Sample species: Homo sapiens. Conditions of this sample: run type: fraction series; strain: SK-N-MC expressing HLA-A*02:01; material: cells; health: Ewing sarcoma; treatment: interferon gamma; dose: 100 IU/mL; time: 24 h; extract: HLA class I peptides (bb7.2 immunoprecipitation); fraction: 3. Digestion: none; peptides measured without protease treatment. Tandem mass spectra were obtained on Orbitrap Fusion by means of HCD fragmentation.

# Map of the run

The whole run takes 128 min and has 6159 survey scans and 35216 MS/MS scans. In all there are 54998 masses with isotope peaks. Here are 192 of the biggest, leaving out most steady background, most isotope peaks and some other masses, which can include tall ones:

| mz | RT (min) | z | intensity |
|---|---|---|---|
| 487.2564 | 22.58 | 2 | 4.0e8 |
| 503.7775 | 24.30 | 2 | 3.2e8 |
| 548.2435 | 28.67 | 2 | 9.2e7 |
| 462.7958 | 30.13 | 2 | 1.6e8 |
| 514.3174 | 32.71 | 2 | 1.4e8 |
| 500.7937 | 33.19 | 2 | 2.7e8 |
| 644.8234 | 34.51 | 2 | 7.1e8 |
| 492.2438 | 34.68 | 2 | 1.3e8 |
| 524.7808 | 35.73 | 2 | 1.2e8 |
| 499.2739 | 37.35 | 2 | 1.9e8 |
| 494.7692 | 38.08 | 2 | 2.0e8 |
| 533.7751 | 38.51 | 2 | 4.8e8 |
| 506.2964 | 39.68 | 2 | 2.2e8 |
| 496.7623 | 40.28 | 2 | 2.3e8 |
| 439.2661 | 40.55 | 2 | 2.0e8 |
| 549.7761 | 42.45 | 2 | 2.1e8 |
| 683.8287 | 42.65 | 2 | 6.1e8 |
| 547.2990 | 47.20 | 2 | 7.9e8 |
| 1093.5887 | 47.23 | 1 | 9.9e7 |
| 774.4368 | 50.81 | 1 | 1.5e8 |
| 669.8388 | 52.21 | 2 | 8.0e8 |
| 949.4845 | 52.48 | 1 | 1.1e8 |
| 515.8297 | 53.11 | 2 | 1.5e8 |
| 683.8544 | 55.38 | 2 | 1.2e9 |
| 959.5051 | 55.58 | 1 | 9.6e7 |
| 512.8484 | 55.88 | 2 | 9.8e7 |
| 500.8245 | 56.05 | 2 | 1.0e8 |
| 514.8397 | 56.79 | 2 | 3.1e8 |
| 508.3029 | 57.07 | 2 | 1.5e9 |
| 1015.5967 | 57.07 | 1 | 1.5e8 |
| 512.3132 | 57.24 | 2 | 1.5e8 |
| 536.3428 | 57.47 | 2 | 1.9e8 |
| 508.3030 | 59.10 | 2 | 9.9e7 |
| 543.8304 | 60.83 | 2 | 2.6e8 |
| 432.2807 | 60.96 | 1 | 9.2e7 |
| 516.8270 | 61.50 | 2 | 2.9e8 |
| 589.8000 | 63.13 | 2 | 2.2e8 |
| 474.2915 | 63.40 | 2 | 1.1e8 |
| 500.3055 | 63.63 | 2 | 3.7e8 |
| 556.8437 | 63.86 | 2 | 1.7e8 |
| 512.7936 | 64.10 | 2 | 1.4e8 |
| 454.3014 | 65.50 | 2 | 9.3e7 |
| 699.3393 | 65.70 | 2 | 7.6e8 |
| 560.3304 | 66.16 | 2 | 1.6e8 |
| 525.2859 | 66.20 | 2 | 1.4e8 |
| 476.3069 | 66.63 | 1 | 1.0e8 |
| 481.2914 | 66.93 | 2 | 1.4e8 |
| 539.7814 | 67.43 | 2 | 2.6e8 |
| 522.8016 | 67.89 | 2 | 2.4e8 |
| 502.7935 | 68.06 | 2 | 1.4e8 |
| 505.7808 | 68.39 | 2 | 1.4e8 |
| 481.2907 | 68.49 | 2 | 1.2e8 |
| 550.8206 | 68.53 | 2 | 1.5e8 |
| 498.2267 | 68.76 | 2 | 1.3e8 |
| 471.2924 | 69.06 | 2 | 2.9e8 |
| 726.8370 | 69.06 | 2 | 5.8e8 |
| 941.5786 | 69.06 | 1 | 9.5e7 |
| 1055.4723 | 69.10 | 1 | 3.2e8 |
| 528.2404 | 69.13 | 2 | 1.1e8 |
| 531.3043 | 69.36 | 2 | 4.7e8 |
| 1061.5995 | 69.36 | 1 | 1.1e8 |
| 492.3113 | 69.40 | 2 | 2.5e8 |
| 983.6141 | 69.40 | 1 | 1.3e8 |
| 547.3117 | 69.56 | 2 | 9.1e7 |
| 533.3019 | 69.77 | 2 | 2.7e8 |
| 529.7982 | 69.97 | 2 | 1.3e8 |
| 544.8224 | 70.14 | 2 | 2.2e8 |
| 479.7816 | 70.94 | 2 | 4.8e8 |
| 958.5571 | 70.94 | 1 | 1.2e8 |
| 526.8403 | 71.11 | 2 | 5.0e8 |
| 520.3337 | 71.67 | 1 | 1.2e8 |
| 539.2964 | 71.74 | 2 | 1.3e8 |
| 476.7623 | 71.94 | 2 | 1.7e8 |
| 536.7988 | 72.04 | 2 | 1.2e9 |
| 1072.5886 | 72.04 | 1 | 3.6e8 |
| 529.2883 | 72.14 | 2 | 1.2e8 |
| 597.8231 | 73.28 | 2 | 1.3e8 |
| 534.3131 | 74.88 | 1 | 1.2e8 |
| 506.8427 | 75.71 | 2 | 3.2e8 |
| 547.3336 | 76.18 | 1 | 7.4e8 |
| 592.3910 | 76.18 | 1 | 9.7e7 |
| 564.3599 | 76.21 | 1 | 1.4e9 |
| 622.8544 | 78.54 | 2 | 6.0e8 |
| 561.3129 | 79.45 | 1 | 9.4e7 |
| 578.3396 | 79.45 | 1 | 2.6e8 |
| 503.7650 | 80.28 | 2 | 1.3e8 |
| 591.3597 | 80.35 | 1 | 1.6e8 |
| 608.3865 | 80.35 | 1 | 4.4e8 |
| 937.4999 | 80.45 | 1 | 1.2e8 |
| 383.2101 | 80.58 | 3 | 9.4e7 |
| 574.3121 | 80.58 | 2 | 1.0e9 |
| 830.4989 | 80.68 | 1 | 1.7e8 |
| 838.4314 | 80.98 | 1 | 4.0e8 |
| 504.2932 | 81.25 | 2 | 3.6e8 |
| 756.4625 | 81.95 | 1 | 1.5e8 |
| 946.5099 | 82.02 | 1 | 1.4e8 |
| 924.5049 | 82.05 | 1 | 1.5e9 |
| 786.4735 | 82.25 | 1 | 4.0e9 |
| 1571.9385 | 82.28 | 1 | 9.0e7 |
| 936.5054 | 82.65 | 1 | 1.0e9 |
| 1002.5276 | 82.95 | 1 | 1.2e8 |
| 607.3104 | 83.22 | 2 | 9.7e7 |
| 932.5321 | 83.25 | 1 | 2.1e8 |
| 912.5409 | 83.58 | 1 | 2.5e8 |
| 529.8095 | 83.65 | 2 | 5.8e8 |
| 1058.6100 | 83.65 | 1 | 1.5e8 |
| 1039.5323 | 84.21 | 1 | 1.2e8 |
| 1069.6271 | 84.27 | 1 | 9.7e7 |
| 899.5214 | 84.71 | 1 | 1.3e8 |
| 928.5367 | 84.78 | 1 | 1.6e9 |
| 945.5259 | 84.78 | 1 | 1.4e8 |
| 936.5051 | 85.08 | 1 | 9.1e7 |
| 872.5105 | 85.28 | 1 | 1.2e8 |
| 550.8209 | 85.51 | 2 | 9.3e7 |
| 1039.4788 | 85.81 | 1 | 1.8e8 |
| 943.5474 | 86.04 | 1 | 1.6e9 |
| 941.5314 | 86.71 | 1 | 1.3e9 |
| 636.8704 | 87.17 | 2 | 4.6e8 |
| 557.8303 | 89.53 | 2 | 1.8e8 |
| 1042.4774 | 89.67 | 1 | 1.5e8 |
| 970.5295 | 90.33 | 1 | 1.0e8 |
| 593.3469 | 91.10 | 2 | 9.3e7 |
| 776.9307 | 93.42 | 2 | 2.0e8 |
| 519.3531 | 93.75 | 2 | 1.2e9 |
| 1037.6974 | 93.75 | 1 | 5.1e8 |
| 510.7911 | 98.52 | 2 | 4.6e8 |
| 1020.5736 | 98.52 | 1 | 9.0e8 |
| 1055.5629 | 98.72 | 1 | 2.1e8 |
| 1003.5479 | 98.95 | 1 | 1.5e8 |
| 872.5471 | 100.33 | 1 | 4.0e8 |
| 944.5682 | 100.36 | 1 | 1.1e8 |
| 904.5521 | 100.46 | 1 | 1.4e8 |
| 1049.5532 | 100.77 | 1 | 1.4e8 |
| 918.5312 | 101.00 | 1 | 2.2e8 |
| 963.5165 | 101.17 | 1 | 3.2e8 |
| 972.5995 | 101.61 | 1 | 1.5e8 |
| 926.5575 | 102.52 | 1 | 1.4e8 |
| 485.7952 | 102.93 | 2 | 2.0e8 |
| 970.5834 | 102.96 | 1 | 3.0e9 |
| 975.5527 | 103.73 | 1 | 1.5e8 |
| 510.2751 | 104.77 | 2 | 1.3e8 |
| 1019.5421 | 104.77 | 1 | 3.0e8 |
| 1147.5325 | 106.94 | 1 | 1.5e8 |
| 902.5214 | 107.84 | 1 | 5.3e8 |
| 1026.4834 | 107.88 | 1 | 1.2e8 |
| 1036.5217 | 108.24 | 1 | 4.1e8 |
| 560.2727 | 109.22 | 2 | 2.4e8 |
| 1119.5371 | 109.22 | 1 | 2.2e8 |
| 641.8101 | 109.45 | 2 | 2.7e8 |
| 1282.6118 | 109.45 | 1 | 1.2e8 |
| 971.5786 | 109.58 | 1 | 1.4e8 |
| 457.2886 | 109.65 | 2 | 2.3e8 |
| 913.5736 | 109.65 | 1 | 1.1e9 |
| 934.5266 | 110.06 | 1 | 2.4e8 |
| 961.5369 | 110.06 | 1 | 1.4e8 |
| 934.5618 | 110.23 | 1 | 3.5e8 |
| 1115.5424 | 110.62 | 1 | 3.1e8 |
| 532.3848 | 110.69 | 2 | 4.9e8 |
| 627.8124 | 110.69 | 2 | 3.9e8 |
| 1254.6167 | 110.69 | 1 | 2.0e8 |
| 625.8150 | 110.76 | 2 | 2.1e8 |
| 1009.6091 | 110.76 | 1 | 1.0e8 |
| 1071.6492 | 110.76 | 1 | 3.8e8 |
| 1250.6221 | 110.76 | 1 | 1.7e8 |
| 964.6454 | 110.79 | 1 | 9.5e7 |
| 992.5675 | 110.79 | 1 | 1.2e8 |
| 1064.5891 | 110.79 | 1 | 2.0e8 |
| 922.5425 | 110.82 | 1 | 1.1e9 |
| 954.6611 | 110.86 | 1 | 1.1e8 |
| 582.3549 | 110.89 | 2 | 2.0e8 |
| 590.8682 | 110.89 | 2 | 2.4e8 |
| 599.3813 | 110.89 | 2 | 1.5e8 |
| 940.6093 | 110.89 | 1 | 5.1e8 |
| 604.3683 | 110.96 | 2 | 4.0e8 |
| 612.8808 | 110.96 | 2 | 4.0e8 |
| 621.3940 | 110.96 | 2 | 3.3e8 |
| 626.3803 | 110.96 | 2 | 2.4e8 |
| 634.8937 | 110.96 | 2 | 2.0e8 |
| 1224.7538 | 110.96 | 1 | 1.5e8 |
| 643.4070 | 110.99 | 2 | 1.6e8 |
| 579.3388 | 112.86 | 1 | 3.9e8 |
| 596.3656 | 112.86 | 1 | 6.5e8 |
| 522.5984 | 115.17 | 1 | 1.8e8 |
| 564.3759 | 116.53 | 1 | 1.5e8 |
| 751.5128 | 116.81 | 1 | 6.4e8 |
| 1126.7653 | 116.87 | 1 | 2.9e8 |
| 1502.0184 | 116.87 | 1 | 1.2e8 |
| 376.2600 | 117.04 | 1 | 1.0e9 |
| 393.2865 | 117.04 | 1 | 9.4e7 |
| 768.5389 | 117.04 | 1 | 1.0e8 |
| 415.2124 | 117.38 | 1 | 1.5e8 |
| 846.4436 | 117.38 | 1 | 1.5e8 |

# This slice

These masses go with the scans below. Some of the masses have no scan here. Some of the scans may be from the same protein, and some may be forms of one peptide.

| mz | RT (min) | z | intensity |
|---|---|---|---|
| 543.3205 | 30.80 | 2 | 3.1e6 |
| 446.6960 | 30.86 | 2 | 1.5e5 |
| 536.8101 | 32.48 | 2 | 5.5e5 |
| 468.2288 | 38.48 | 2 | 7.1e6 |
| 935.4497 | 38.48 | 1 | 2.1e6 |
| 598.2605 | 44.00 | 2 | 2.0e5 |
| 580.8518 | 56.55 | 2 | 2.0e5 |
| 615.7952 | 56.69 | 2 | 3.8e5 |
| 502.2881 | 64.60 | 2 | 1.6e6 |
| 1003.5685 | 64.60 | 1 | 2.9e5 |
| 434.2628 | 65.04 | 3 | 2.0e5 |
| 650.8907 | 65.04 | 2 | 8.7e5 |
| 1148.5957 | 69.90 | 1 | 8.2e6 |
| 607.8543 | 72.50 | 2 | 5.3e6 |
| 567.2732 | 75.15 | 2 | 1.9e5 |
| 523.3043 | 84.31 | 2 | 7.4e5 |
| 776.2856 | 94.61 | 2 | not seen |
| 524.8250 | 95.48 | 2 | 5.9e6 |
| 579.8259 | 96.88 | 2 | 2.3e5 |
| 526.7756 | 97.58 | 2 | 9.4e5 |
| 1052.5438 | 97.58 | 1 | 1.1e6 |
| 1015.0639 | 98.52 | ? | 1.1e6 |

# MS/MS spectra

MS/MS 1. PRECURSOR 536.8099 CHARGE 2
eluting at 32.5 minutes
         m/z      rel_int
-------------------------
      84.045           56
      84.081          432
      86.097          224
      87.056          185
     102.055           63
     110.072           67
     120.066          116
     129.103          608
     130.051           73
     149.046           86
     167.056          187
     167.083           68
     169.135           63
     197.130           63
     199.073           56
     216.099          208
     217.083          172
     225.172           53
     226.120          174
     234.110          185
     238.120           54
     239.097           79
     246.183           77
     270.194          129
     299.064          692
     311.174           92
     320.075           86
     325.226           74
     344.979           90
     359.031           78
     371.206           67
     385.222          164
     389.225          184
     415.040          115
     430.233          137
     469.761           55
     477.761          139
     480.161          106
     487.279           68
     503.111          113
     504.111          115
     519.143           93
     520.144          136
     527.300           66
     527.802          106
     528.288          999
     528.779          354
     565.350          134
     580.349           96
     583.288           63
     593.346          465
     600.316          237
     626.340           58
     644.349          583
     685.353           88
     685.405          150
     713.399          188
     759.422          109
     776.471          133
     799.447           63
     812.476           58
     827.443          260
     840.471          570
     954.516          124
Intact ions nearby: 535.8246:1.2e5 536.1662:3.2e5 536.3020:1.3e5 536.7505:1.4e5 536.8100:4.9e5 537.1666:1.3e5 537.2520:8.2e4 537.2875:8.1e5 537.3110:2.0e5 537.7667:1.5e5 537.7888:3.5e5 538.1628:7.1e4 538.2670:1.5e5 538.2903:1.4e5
Assignments: 84.081 imm K-NH3 | 827.443 b7 | 600.316 b5 | 86.097 imm L/I | 713.399 b6 | 87.056 imm N | 385.222 b3 | 685.405 a6 | 270.194 b2 | 246.183 y2 | 583.288 b5-NH3 | 799.447 a7 | 469.761 b8-NH3^2
Putative IDs: {"RIDTNLNKV": "very high"}
Apparently also in the isolation window: KLM[Oxidation]PSAPVNT, charge 2, m/z 537.29; its peaks: 120.066 y1 | 234.110 y2 | 389.225 b3 | 430.233 y4 | 644.349 b6 | 685.353 y7 | 840.471 b8 | 954.516 b9

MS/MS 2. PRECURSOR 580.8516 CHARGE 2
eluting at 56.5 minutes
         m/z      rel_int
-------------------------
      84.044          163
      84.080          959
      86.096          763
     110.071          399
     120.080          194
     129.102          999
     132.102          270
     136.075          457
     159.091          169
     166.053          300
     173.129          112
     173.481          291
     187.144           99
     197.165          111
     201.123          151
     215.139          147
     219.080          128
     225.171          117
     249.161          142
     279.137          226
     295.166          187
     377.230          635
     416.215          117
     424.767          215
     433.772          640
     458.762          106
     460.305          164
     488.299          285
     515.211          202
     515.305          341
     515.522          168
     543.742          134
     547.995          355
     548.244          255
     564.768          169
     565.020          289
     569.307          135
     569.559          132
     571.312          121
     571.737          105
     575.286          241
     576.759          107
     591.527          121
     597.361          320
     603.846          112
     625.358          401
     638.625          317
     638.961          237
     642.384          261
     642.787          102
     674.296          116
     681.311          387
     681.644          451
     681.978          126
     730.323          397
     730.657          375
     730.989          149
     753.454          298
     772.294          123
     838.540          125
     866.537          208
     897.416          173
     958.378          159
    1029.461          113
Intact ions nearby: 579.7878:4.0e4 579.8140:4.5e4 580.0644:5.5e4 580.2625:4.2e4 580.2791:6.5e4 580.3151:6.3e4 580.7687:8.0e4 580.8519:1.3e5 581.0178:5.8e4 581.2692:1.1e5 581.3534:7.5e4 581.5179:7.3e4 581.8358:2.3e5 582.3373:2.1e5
Assignments: 84.080 imm K-NH3 | 86.096 imm L/I | 433.772 b7^2 | 377.230 b6^2 | 136.075 imm Y | 625.358 b5 | 110.071 imm H | 515.305 b8^2 | 597.361 a5 | 753.454 b6 | 488.299 b4 | 132.102 y1 | 424.767 b7-H2O^2 | 866.537 b7 | 120.080 imm F | 295.166 y2 | 460.305 a4 | 838.540 a7
Putative IDs: {"RIFAHKIYL": "high"}

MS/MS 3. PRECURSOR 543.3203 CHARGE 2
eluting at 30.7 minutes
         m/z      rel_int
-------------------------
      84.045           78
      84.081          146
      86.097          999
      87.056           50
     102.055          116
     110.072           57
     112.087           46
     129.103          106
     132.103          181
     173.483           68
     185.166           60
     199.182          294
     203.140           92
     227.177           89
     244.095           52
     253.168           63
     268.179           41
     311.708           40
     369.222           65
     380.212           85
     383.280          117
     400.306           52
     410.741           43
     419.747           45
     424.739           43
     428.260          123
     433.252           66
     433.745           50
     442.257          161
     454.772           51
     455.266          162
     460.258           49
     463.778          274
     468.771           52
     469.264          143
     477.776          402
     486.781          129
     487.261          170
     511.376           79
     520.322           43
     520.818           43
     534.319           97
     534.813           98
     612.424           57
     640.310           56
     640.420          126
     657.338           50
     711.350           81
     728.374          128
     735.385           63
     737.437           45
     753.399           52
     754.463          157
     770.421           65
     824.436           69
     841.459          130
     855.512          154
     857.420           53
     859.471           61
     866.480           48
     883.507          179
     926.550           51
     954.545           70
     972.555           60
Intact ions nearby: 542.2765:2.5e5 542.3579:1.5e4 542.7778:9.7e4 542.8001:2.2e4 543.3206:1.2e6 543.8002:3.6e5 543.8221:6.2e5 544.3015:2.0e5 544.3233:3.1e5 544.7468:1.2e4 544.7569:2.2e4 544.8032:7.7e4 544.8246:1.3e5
Assignments: 86.097 imm L/I | 477.776 b8^2 | 199.182 a2 | 132.103 y1 | 883.507 b7 | 442.257 b7^2 | 754.463 b6 | 855.512 a7 | 84.081 imm K-NH3 | 469.264 b8-NH3^2 | 841.459 y7-H2O | 486.781 y8^2 | 640.420 b5 | 383.280 b3 | 102.055 imm E | 534.813 precursor-NH3^2 | 534.319 precursor-H2O^2 | 203.140 y2 | 227.177 b2 | 511.376 b4 | 84.045 imm E-H2O | 954.545 b8 | 433.252 b7-H2O^2 | 369.222 b6-NH3^2 | 859.471 y7 | 972.555 y8 | 612.424 a5 | 244.095 internal EN | 468.771 b8-H2O^2 | 926.550 a8 | 87.056 imm N | 433.745 b7-NH3^2 | 866.480 b7-NH3 | 112.087 imm R-NH3 | 737.437 b6-NH3 | 311.708 b5-H2O^2
Putative IDs: {"LLRKENEAL": "very high"}

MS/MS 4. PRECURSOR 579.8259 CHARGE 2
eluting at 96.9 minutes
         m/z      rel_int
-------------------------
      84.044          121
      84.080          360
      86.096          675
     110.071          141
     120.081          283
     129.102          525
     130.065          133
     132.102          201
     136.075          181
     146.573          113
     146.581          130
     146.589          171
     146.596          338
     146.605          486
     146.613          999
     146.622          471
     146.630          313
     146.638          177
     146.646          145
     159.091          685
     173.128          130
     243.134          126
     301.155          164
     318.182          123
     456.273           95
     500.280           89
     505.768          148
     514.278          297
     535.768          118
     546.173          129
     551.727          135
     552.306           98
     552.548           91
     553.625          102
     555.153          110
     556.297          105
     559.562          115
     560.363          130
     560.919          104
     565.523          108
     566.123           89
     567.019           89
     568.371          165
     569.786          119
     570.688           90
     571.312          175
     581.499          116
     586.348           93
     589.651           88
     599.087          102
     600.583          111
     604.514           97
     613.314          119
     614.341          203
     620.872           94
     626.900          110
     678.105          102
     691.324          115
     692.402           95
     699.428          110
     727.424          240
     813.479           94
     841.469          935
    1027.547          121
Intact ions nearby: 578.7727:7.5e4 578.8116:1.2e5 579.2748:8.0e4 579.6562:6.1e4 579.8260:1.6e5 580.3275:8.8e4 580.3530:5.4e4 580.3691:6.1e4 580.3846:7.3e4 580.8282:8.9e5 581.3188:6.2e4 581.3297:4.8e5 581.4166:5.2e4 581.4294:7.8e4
Assignments: 841.469 b7 | 159.091 imm W | 86.096 imm L/I | 514.278 b8^2 | 727.424 b6 | 614.341 b5 | 132.102 y1 | 571.312 precursor-NH3^2 | 505.768 b8-NH3^2 | 318.182 y2 | 1027.547 b8 | 699.428 a6 | 456.273 b3 | 813.479 a7 | 586.348 a5
Putative IDs: {"RLWGTINWL": "very high"}

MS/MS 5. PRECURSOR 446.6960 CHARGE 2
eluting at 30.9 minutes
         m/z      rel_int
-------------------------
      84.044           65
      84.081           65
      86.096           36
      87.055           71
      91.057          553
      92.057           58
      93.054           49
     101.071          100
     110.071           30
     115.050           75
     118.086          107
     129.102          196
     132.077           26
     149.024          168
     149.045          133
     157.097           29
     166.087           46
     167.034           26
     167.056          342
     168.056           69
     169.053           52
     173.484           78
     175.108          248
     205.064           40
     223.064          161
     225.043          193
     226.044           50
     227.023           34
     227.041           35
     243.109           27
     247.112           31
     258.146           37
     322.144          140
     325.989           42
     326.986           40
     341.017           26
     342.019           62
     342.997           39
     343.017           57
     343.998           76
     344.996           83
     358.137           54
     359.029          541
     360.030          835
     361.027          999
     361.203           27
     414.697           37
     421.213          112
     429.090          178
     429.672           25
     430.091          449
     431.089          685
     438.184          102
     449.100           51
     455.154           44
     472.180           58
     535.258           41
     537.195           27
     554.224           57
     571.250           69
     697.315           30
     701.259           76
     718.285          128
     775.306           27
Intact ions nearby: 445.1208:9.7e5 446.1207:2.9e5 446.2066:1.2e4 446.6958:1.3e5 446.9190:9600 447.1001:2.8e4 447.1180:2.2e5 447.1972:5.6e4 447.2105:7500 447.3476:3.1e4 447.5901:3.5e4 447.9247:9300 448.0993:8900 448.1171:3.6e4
Assignments: 175.108 y2 | 322.144 y3 | 718.285 b7 | 421.213 y4 | 118.086 y1 | 438.184 precursor-NH3^2 | 101.071 imm Q | 701.259 b7-NH3 | 115.050 b2 | 87.055 a2 | 571.250 b6 | 84.044 imm Q-NH3 | 472.180 b5 | 554.224 b6-NH3 | 358.137 b4 | 455.154 b5-NH3 | 535.258 y5 | 258.146 y3-CH4SO | 414.697 precursor-CH4SO^2 | 157.097 y2-H2O | 775.306 b8 | 243.109 b3
Putative IDs: {"GGQDNVM[Oxidation]GV": "very high"}

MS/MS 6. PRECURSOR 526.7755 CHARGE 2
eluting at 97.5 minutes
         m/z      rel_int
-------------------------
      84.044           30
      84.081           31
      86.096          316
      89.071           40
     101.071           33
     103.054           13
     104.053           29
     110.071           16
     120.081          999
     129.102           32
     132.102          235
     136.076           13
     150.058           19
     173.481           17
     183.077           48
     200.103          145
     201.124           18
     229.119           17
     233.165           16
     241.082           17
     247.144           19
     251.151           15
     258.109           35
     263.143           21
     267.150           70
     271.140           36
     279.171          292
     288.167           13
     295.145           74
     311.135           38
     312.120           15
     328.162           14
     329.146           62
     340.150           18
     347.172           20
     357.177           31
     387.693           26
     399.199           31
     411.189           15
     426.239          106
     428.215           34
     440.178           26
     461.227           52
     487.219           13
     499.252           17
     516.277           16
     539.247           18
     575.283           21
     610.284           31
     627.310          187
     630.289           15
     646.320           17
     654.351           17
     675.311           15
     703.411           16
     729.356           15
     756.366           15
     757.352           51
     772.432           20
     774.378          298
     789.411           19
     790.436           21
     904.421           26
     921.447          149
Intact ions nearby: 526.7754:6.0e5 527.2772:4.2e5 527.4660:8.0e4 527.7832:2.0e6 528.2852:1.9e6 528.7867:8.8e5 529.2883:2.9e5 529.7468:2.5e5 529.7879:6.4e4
Assignments: 120.081 imm F | 86.096 imm L/I | 774.378 b7 | 279.171 y2 | 132.102 y1 | 627.310 b6 | 921.447 b8 | 200.103 b2 | 426.239 y3 | 295.145 internal FF | 267.150 internal FF-CO | 329.146 internal AQE | 757.352 b7-NH3 | 183.077 b2-NH3 | 311.135 internal AQE-H2O | 271.140 b3 | 258.109 internal QE | 428.215 internal AQEV | 101.071 imm Q | 399.199 b4 | 357.177 internal QEV | 610.284 b6-NH3 | 84.044 imm E-H2O | 904.421 b8-NH3 | 247.144 internal VF | 201.124 internal EV-CO | 229.119 internal EV | 654.351 y5 | 756.366 b7-H2O | 328.162 internal QAQ
Putative IDs: {"AQAQEVFFL": "very high"}

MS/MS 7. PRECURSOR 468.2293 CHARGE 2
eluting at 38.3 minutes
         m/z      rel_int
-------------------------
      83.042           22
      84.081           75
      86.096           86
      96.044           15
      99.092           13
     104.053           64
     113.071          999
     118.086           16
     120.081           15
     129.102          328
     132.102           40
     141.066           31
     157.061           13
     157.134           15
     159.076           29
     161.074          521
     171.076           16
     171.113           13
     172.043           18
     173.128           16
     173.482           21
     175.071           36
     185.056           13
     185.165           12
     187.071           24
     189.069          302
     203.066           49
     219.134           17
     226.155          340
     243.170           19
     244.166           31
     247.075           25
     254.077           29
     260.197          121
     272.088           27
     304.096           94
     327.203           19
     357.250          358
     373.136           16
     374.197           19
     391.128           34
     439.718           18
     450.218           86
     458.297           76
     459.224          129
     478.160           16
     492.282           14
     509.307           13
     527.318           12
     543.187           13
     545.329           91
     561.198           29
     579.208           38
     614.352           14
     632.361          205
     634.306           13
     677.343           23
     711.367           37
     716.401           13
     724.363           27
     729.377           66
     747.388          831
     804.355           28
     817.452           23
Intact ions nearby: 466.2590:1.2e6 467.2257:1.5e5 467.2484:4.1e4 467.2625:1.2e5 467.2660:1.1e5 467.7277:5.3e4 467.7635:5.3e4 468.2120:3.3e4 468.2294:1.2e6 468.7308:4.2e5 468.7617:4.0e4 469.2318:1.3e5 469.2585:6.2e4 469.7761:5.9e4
Assignments: 747.388 y7 | 161.074 a2 | 357.250 y3 | 226.155 internal PK | 189.069 b2 | 632.361 y6 | 459.224 precursor-H2O^2 | 260.197 y2 | 304.096 b3 | 545.329 y5 | 86.096 imm L/I | 458.297 y4 | 84.081 imm K-NH3 | 729.377 y7-H2O | 104.053 imm M | 203.066 internal DS | 132.102 y1 | 579.208 b6 | 175.071 internal SS | 391.128 b4 | 561.198 b6-H2O | 804.355 b8 | 247.075 internal MD | 374.197 y7^2 | 243.170 y2-NH3 | 327.203 internal TPK | 439.718 y8^2 | 478.160 b5 | 614.352 y6-H2O | 157.061 internal SS-H2O | 185.056 internal DS-H2O | 527.318 y5-H2O
Putative IDs: {"GMDSSTPKL": "very high"}

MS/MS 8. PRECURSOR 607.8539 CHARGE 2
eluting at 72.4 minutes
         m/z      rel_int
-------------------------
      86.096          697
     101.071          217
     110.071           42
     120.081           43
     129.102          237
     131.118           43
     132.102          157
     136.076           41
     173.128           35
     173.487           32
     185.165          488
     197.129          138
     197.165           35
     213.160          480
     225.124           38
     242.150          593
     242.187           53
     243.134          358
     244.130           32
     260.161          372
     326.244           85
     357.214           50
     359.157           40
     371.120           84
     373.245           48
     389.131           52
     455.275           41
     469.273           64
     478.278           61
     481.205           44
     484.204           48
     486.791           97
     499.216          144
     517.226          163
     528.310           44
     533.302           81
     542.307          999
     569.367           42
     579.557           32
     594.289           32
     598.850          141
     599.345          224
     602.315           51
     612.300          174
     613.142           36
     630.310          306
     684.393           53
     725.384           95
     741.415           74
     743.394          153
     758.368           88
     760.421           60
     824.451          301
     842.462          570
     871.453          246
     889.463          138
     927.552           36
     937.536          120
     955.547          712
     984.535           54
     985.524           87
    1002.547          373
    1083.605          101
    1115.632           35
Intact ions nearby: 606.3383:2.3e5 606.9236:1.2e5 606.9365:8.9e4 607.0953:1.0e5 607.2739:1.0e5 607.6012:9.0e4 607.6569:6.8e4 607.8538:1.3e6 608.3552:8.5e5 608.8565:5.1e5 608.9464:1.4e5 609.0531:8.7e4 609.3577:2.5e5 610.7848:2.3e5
Assignments: 542.307 b10^2 | 955.547 b9 | 86.096 imm L/I | 242.150 y2-H2O | 842.462 b8 | 185.165 a2 | 213.160 b2 | 1002.547 y9 | 260.161 y2 | 243.134 y2-NH3 | 824.451 b8-H2O | 871.453 y8-H2O | 599.345 precursor-NH3^2 | 101.071 imm Q | 132.102 y1 | 598.850 precursor-H2O^2 | 889.463 y8 | 937.536 b9-H2O | 1083.605 b10 | 985.524 y9-NH3 | 326.244 b3 | 533.302 b10-H2O^2 | 741.415 b7 | 469.273 b9-H2O^2 | 478.278 b9^2 | 984.535 y9-H2O | 242.187 internal IK | 684.393 b6 | 389.131 internal DDGT | 357.214 internal IKD | 373.245 y3 | 569.367 b5 | 359.157 internal KDD | 927.552 a9 | 1115.632 y10 | 244.130 internal KD
Putative IDs: {"VLIKDDGTLQL": "very high"}

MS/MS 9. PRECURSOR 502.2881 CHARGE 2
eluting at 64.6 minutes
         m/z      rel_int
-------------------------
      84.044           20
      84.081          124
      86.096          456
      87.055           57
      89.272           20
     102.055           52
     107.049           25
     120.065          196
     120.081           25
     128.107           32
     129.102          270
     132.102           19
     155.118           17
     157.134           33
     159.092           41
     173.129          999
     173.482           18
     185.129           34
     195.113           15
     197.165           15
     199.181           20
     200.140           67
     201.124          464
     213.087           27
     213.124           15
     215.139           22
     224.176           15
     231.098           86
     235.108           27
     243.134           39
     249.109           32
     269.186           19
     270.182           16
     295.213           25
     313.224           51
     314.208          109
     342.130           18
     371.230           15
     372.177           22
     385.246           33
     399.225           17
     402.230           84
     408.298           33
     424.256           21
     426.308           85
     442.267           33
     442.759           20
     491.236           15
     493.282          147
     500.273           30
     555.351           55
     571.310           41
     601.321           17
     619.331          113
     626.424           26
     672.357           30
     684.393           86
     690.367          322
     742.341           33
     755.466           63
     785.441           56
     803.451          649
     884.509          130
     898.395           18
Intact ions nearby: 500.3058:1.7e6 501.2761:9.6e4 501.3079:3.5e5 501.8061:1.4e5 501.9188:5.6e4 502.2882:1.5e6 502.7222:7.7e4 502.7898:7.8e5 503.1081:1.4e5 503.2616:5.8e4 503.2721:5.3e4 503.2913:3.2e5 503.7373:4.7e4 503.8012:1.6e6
Assignments: 173.129 a2 | 803.451 y7 | 201.124 b2 | 86.096 imm L/I | 690.367 y6 | 120.065 y1 | 493.282 precursor-H2O^2 | 884.509 b8 | 84.081 imm K-NH3 | 619.331 y5 | 314.208 b3 | 231.098 y2-H2O | 426.308 internal LLAK | 402.230 y7^2 | 200.140 internal AK | 755.466 b7 | 785.441 y7-H2O | 102.055 y1-H2O | 313.224 internal LAK | 243.134 internal LE | 185.129 internal LA | 442.267 internal AKLE | 157.134 internal LA-CO | 385.246 b4 | 249.109 y2 | 500.273 internal KLEE | 672.357 y6-H2O | 626.424 b6 | 372.177 internal LEE | 215.139 internal LE-CO | 84.044 imm E-H2O | 442.759 b8^2 | 601.321 y5-H2O | 371.230 internal KLE | 491.236 y4
Putative IDs: {"SLLAKLEET": "very high"}

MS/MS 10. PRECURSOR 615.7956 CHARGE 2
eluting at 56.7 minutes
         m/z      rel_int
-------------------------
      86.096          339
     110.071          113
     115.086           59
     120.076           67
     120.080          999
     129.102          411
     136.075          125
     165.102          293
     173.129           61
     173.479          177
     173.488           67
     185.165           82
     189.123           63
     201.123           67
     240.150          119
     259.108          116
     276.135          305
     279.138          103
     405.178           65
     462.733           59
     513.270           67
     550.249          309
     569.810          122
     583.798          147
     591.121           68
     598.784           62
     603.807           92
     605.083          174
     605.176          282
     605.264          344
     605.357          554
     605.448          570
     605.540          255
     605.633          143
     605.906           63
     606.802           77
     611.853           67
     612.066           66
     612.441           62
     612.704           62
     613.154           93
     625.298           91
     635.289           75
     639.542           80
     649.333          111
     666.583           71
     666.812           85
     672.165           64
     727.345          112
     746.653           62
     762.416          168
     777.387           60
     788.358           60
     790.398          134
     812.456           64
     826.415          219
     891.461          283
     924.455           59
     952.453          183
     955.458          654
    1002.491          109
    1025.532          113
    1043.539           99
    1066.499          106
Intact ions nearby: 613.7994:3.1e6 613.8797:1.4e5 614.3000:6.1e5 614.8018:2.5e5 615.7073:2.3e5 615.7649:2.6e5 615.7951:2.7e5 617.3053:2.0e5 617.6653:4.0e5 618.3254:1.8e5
Assignments: 120.080 imm F | 955.458 y7 | 86.096 imm L/I | 550.249 b8^2 | 276.135 b2 | 891.461 y7-CH4SO | 826.415 y6 | 952.453 b7 | 762.416 y6-CH4SO | 583.798 precursor-CH4SO^2 | 136.075 imm Y | 259.108 b2-NH3 | 727.345 y5 | 1066.499 y8-NH3 | 279.138 y2 | 405.178 b3 | 924.455 a7
Putative IDs: {"FQEVREYM[Oxidation]L": "very high"}

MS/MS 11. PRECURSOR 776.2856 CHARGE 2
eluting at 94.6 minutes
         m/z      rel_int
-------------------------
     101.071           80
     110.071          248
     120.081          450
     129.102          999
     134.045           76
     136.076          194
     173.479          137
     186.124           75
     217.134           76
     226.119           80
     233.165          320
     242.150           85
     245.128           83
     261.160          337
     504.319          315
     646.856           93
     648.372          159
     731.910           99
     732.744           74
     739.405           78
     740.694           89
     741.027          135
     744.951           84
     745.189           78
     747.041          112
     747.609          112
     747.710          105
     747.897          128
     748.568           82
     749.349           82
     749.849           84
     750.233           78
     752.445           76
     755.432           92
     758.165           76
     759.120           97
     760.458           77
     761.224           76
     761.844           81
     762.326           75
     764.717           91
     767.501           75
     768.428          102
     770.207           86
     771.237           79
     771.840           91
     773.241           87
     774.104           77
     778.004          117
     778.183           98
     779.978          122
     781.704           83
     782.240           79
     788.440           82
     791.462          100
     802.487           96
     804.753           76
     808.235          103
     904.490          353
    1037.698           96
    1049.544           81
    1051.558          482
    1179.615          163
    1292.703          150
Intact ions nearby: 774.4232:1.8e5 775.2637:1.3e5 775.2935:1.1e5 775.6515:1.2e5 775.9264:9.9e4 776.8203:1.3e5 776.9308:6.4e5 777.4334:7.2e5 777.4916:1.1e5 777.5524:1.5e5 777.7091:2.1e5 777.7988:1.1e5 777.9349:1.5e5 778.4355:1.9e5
Assignments: none made
Putative IDs: unknown

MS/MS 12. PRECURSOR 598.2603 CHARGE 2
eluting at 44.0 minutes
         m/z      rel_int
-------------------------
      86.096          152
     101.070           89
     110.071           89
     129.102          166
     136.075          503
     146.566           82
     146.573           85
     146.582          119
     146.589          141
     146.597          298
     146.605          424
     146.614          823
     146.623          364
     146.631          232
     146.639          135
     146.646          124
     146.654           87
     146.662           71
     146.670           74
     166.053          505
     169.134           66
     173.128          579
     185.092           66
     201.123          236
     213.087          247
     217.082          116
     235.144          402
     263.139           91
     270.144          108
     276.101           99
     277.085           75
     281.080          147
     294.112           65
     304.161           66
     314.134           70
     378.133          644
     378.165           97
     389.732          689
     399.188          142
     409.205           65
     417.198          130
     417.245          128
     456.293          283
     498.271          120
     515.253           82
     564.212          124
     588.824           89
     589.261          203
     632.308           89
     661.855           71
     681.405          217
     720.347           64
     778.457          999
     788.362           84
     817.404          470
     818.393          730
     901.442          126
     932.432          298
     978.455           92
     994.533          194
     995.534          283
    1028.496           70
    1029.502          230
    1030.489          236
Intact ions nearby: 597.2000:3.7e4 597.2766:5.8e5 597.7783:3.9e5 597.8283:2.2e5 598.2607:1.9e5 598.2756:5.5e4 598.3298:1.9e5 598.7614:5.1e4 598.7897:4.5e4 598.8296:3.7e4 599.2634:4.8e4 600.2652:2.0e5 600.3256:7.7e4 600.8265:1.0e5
Assignments: none made
Putative IDs: unknown

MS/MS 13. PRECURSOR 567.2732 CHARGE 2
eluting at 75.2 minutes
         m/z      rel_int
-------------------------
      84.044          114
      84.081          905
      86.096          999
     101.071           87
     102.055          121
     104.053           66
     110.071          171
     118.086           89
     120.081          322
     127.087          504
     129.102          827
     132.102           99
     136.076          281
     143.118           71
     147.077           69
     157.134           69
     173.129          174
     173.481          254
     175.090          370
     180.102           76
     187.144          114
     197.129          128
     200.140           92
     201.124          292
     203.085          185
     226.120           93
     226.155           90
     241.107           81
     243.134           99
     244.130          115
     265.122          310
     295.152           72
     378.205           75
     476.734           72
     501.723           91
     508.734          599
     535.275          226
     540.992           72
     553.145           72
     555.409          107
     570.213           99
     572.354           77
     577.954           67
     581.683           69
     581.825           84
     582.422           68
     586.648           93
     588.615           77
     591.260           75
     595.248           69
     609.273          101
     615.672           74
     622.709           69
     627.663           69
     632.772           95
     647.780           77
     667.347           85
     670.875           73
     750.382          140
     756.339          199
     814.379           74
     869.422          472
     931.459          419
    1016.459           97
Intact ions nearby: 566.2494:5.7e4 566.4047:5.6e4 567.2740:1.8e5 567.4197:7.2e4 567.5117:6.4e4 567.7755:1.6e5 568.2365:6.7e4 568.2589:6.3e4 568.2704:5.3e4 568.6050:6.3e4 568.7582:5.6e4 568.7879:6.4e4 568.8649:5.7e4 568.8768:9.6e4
Assignments: 86.096 imm L/I | 84.081 imm K-NH3 | 508.734 b8^2 | 869.422 b7 | 931.459 y7 | 175.090 a2 | 120.081 imm F | 265.122 y2 | 201.124 y2-CH4SO | 136.076 imm Y | 535.275 precursor-CH4SO^2 | 756.339 b6 | 203.085 b2 | 244.130 internal DK | 609.273 b5 | 1016.459 b8 | 118.086 y1 | 378.205 y3 | 591.260 b5-H2O | 104.053 imm M
Putative IDs: {"AMDKYFLM[Oxidation]V": "very high"}

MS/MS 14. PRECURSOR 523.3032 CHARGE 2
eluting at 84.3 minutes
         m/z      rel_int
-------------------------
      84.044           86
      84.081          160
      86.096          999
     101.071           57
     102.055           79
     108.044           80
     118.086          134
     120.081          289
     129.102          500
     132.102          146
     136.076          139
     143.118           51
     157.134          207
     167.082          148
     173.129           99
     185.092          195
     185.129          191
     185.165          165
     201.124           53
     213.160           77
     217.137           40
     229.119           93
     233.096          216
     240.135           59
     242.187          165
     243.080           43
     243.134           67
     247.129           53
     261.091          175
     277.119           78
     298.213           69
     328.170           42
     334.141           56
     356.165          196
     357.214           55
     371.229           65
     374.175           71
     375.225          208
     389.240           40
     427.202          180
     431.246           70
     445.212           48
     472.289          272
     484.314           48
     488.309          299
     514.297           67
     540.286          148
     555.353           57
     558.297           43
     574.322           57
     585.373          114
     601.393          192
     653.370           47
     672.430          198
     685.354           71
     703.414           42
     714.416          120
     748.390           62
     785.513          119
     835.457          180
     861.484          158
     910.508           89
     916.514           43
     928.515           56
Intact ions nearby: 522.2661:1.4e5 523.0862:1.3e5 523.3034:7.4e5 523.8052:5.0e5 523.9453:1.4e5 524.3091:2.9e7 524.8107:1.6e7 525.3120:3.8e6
Assignments: 86.096 imm L/I | 488.309 y4 | 233.096 a2 | 375.225 y3 | 157.134 internal LA-CO | 672.430 y6 | 356.165 b3-H2O | 601.393 y5 | 185.129 internal LA | 427.202 b4-H2O | 261.091 b2 | 242.187 internal LK | 84.081 imm K-NH3 | 540.286 b5-H2O | 118.086 y1 | 785.513 y7 | 229.119 y2-H2O | 910.508 b8-H2O | 84.044 imm E-H2O | 102.055 a1 | 374.175 b3 | 298.213 internal LAI | 514.297 precursor-H2O^2 | 371.229 internal LKE | 928.515 b8 | 357.214 y3-H2O | 247.129 y2 | 484.314 internal ILKE | 445.212 b4 | 653.370 b6-H2O | 243.080 b2-H2O | 558.297 b5
Putative IDs: {"EMLAILKEV": "very high"}

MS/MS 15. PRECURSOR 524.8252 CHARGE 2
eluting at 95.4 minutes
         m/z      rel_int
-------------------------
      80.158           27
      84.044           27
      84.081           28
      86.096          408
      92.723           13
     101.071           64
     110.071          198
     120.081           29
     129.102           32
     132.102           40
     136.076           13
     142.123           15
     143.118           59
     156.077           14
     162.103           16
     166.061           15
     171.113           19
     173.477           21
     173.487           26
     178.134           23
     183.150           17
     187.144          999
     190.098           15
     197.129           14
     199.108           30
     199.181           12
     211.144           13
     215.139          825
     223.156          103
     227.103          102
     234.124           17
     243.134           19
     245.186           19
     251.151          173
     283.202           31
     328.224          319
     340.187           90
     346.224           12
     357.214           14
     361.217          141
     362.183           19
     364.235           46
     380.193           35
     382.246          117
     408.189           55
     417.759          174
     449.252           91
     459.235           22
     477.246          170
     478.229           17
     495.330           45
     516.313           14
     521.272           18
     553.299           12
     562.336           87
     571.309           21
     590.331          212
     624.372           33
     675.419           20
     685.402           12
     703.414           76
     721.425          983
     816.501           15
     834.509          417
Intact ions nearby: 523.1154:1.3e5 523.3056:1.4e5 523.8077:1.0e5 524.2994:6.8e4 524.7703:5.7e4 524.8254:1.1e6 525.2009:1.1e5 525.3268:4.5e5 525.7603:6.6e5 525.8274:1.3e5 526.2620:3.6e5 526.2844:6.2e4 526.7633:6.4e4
Assignments: 187.144 a2 | 721.425 y6 | 215.139 b2 | 834.509 y7 | 86.096 imm L/I | 328.224 b3 | 590.331 internal PELHL | 110.071 imm H | 417.759 y7^2 | 251.151 internal LH | 477.246 internal PELH | 361.217 y6^2 | 382.246 y3 | 223.156 internal LH-CO | 227.103 internal PE | 340.187 internal LPE | 703.414 y6-H2O | 364.235 y3-H2O | 495.330 y4 | 132.102 y1 | 380.193 internal ELH | 624.372 y5 | 199.108 internal PE-CO | 84.044 imm E-H2O | 245.186 y2 | 243.134 internal EL | 362.183 internal ELH-H2O | 183.150 internal LP-CO | 816.501 y7-H2O | 197.129 b2-H2O | 516.313 precursor-NH3^2 | 211.144 internal LP
Putative IDs: {"TLLPELHLL": "very high"}

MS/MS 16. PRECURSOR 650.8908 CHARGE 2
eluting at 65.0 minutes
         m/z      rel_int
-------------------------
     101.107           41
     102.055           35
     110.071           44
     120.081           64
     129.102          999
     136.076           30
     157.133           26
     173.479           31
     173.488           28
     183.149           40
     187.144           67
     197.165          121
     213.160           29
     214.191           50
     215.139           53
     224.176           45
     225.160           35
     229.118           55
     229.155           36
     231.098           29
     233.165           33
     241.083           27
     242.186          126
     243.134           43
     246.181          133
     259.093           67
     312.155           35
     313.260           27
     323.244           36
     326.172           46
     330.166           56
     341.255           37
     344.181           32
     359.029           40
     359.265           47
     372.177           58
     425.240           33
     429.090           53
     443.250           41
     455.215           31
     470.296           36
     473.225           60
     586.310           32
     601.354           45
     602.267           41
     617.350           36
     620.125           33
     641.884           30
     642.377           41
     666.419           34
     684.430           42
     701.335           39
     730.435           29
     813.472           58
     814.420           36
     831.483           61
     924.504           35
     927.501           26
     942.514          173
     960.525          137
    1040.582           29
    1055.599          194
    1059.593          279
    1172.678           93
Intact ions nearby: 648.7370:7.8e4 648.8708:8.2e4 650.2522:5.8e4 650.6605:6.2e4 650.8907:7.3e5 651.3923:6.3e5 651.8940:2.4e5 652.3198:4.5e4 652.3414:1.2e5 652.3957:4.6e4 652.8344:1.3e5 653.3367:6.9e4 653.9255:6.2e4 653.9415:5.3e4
Assignments: 1059.593 y9 | 1055.599 b9 | 942.514 b8 | 960.525 y8 | 246.181 y2 | 242.186 b2 | 1172.678 y10 | 187.144 internal TI-CO | 259.093 internal EE | 831.483 y7 | 473.225 internal ETIE | 372.177 internal IEE | 813.472 b7 | 330.166 internal VET | 229.118 internal VE | 215.139 internal TI | 214.191 a2 | 359.265 y3 | 326.172 internal ETI-H2O | 224.176 b2-H2O | 243.134 internal IE | 684.430 b6 | 101.107 a1 | 443.250 internal IVET | 642.377 precursor-NH3^2 | 341.255 b3 | 617.350 y5 | 323.244 b3-H2O | 229.155 y2-NH3 | 470.296 b4 | 225.160 b2-NH3 | 312.155 internal VET-H2O | 924.504 b8-H2O | 102.055 imm E | 666.419 b6-H2O | 344.181 internal ETI | 641.884 precursor-H2O^2 | 730.435 y6 | 231.098 internal ET | 213.160 internal IV | 313.260 a3 | 241.083 internal EE-H2O
Putative IDs: {"KIVETIEELKV": "very high"}

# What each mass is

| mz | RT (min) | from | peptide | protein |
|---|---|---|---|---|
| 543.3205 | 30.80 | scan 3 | LLRKENEAL | GOPC |
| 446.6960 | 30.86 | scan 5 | GGQDNVM[Oxidation]GV | CDC7 |
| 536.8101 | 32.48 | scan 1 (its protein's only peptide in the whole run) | RIDTNLNKV | SDHB (rests on one peptide) |
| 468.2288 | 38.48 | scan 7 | GMDSSTPKL | CDC7 |
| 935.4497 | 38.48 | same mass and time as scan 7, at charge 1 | GMDSSTPKL | CDC7 |
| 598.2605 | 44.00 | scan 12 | unlabelled | - |
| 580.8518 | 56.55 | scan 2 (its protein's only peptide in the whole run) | RIFAHKIYL | RHOBTB2 (rests on one peptide) |
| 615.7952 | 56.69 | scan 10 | FQEVREYM[Oxidation]L | CDC7 |
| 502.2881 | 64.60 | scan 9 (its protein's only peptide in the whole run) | SLLAKLEET | TTK (rests on one peptide) |
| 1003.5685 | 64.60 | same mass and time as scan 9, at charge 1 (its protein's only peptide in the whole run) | SLLAKLEET | TTK (rests on one peptide) |
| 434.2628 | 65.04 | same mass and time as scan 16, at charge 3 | KIVETIEELKV | ZMYM3 |
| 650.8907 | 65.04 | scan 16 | KIVETIEELKV | ZMYM3 |
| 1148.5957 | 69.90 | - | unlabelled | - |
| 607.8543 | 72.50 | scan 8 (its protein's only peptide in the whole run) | VLIKDDGTLQL | CNTNAP1 (rests on one peptide) |
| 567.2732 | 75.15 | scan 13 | AMDKYFLM[Oxidation]V | PIKFYVE |
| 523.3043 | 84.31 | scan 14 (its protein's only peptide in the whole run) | EMLAILKEV | ATRX (rests on one peptide) |
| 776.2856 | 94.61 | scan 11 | unlabelled | - |
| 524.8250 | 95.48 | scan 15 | TLLPELHLL | ANAPC1 |
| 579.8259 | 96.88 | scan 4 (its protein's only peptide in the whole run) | RLWGTINWL | SANBR (rests on one peptide) |
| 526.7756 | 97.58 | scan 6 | AQAQEVFFL | PDCD6IP |
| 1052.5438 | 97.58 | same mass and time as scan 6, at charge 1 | AQAQEVFFL | PDCD6IP |
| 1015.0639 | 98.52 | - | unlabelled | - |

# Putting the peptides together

- Scans 5, 7 and 10: 3 peptides of Cell division cycle 7-related protein kinase (CDC7, O00311). These scans cover residues 112-120, 151-159 and 467-475 of its 574 residues.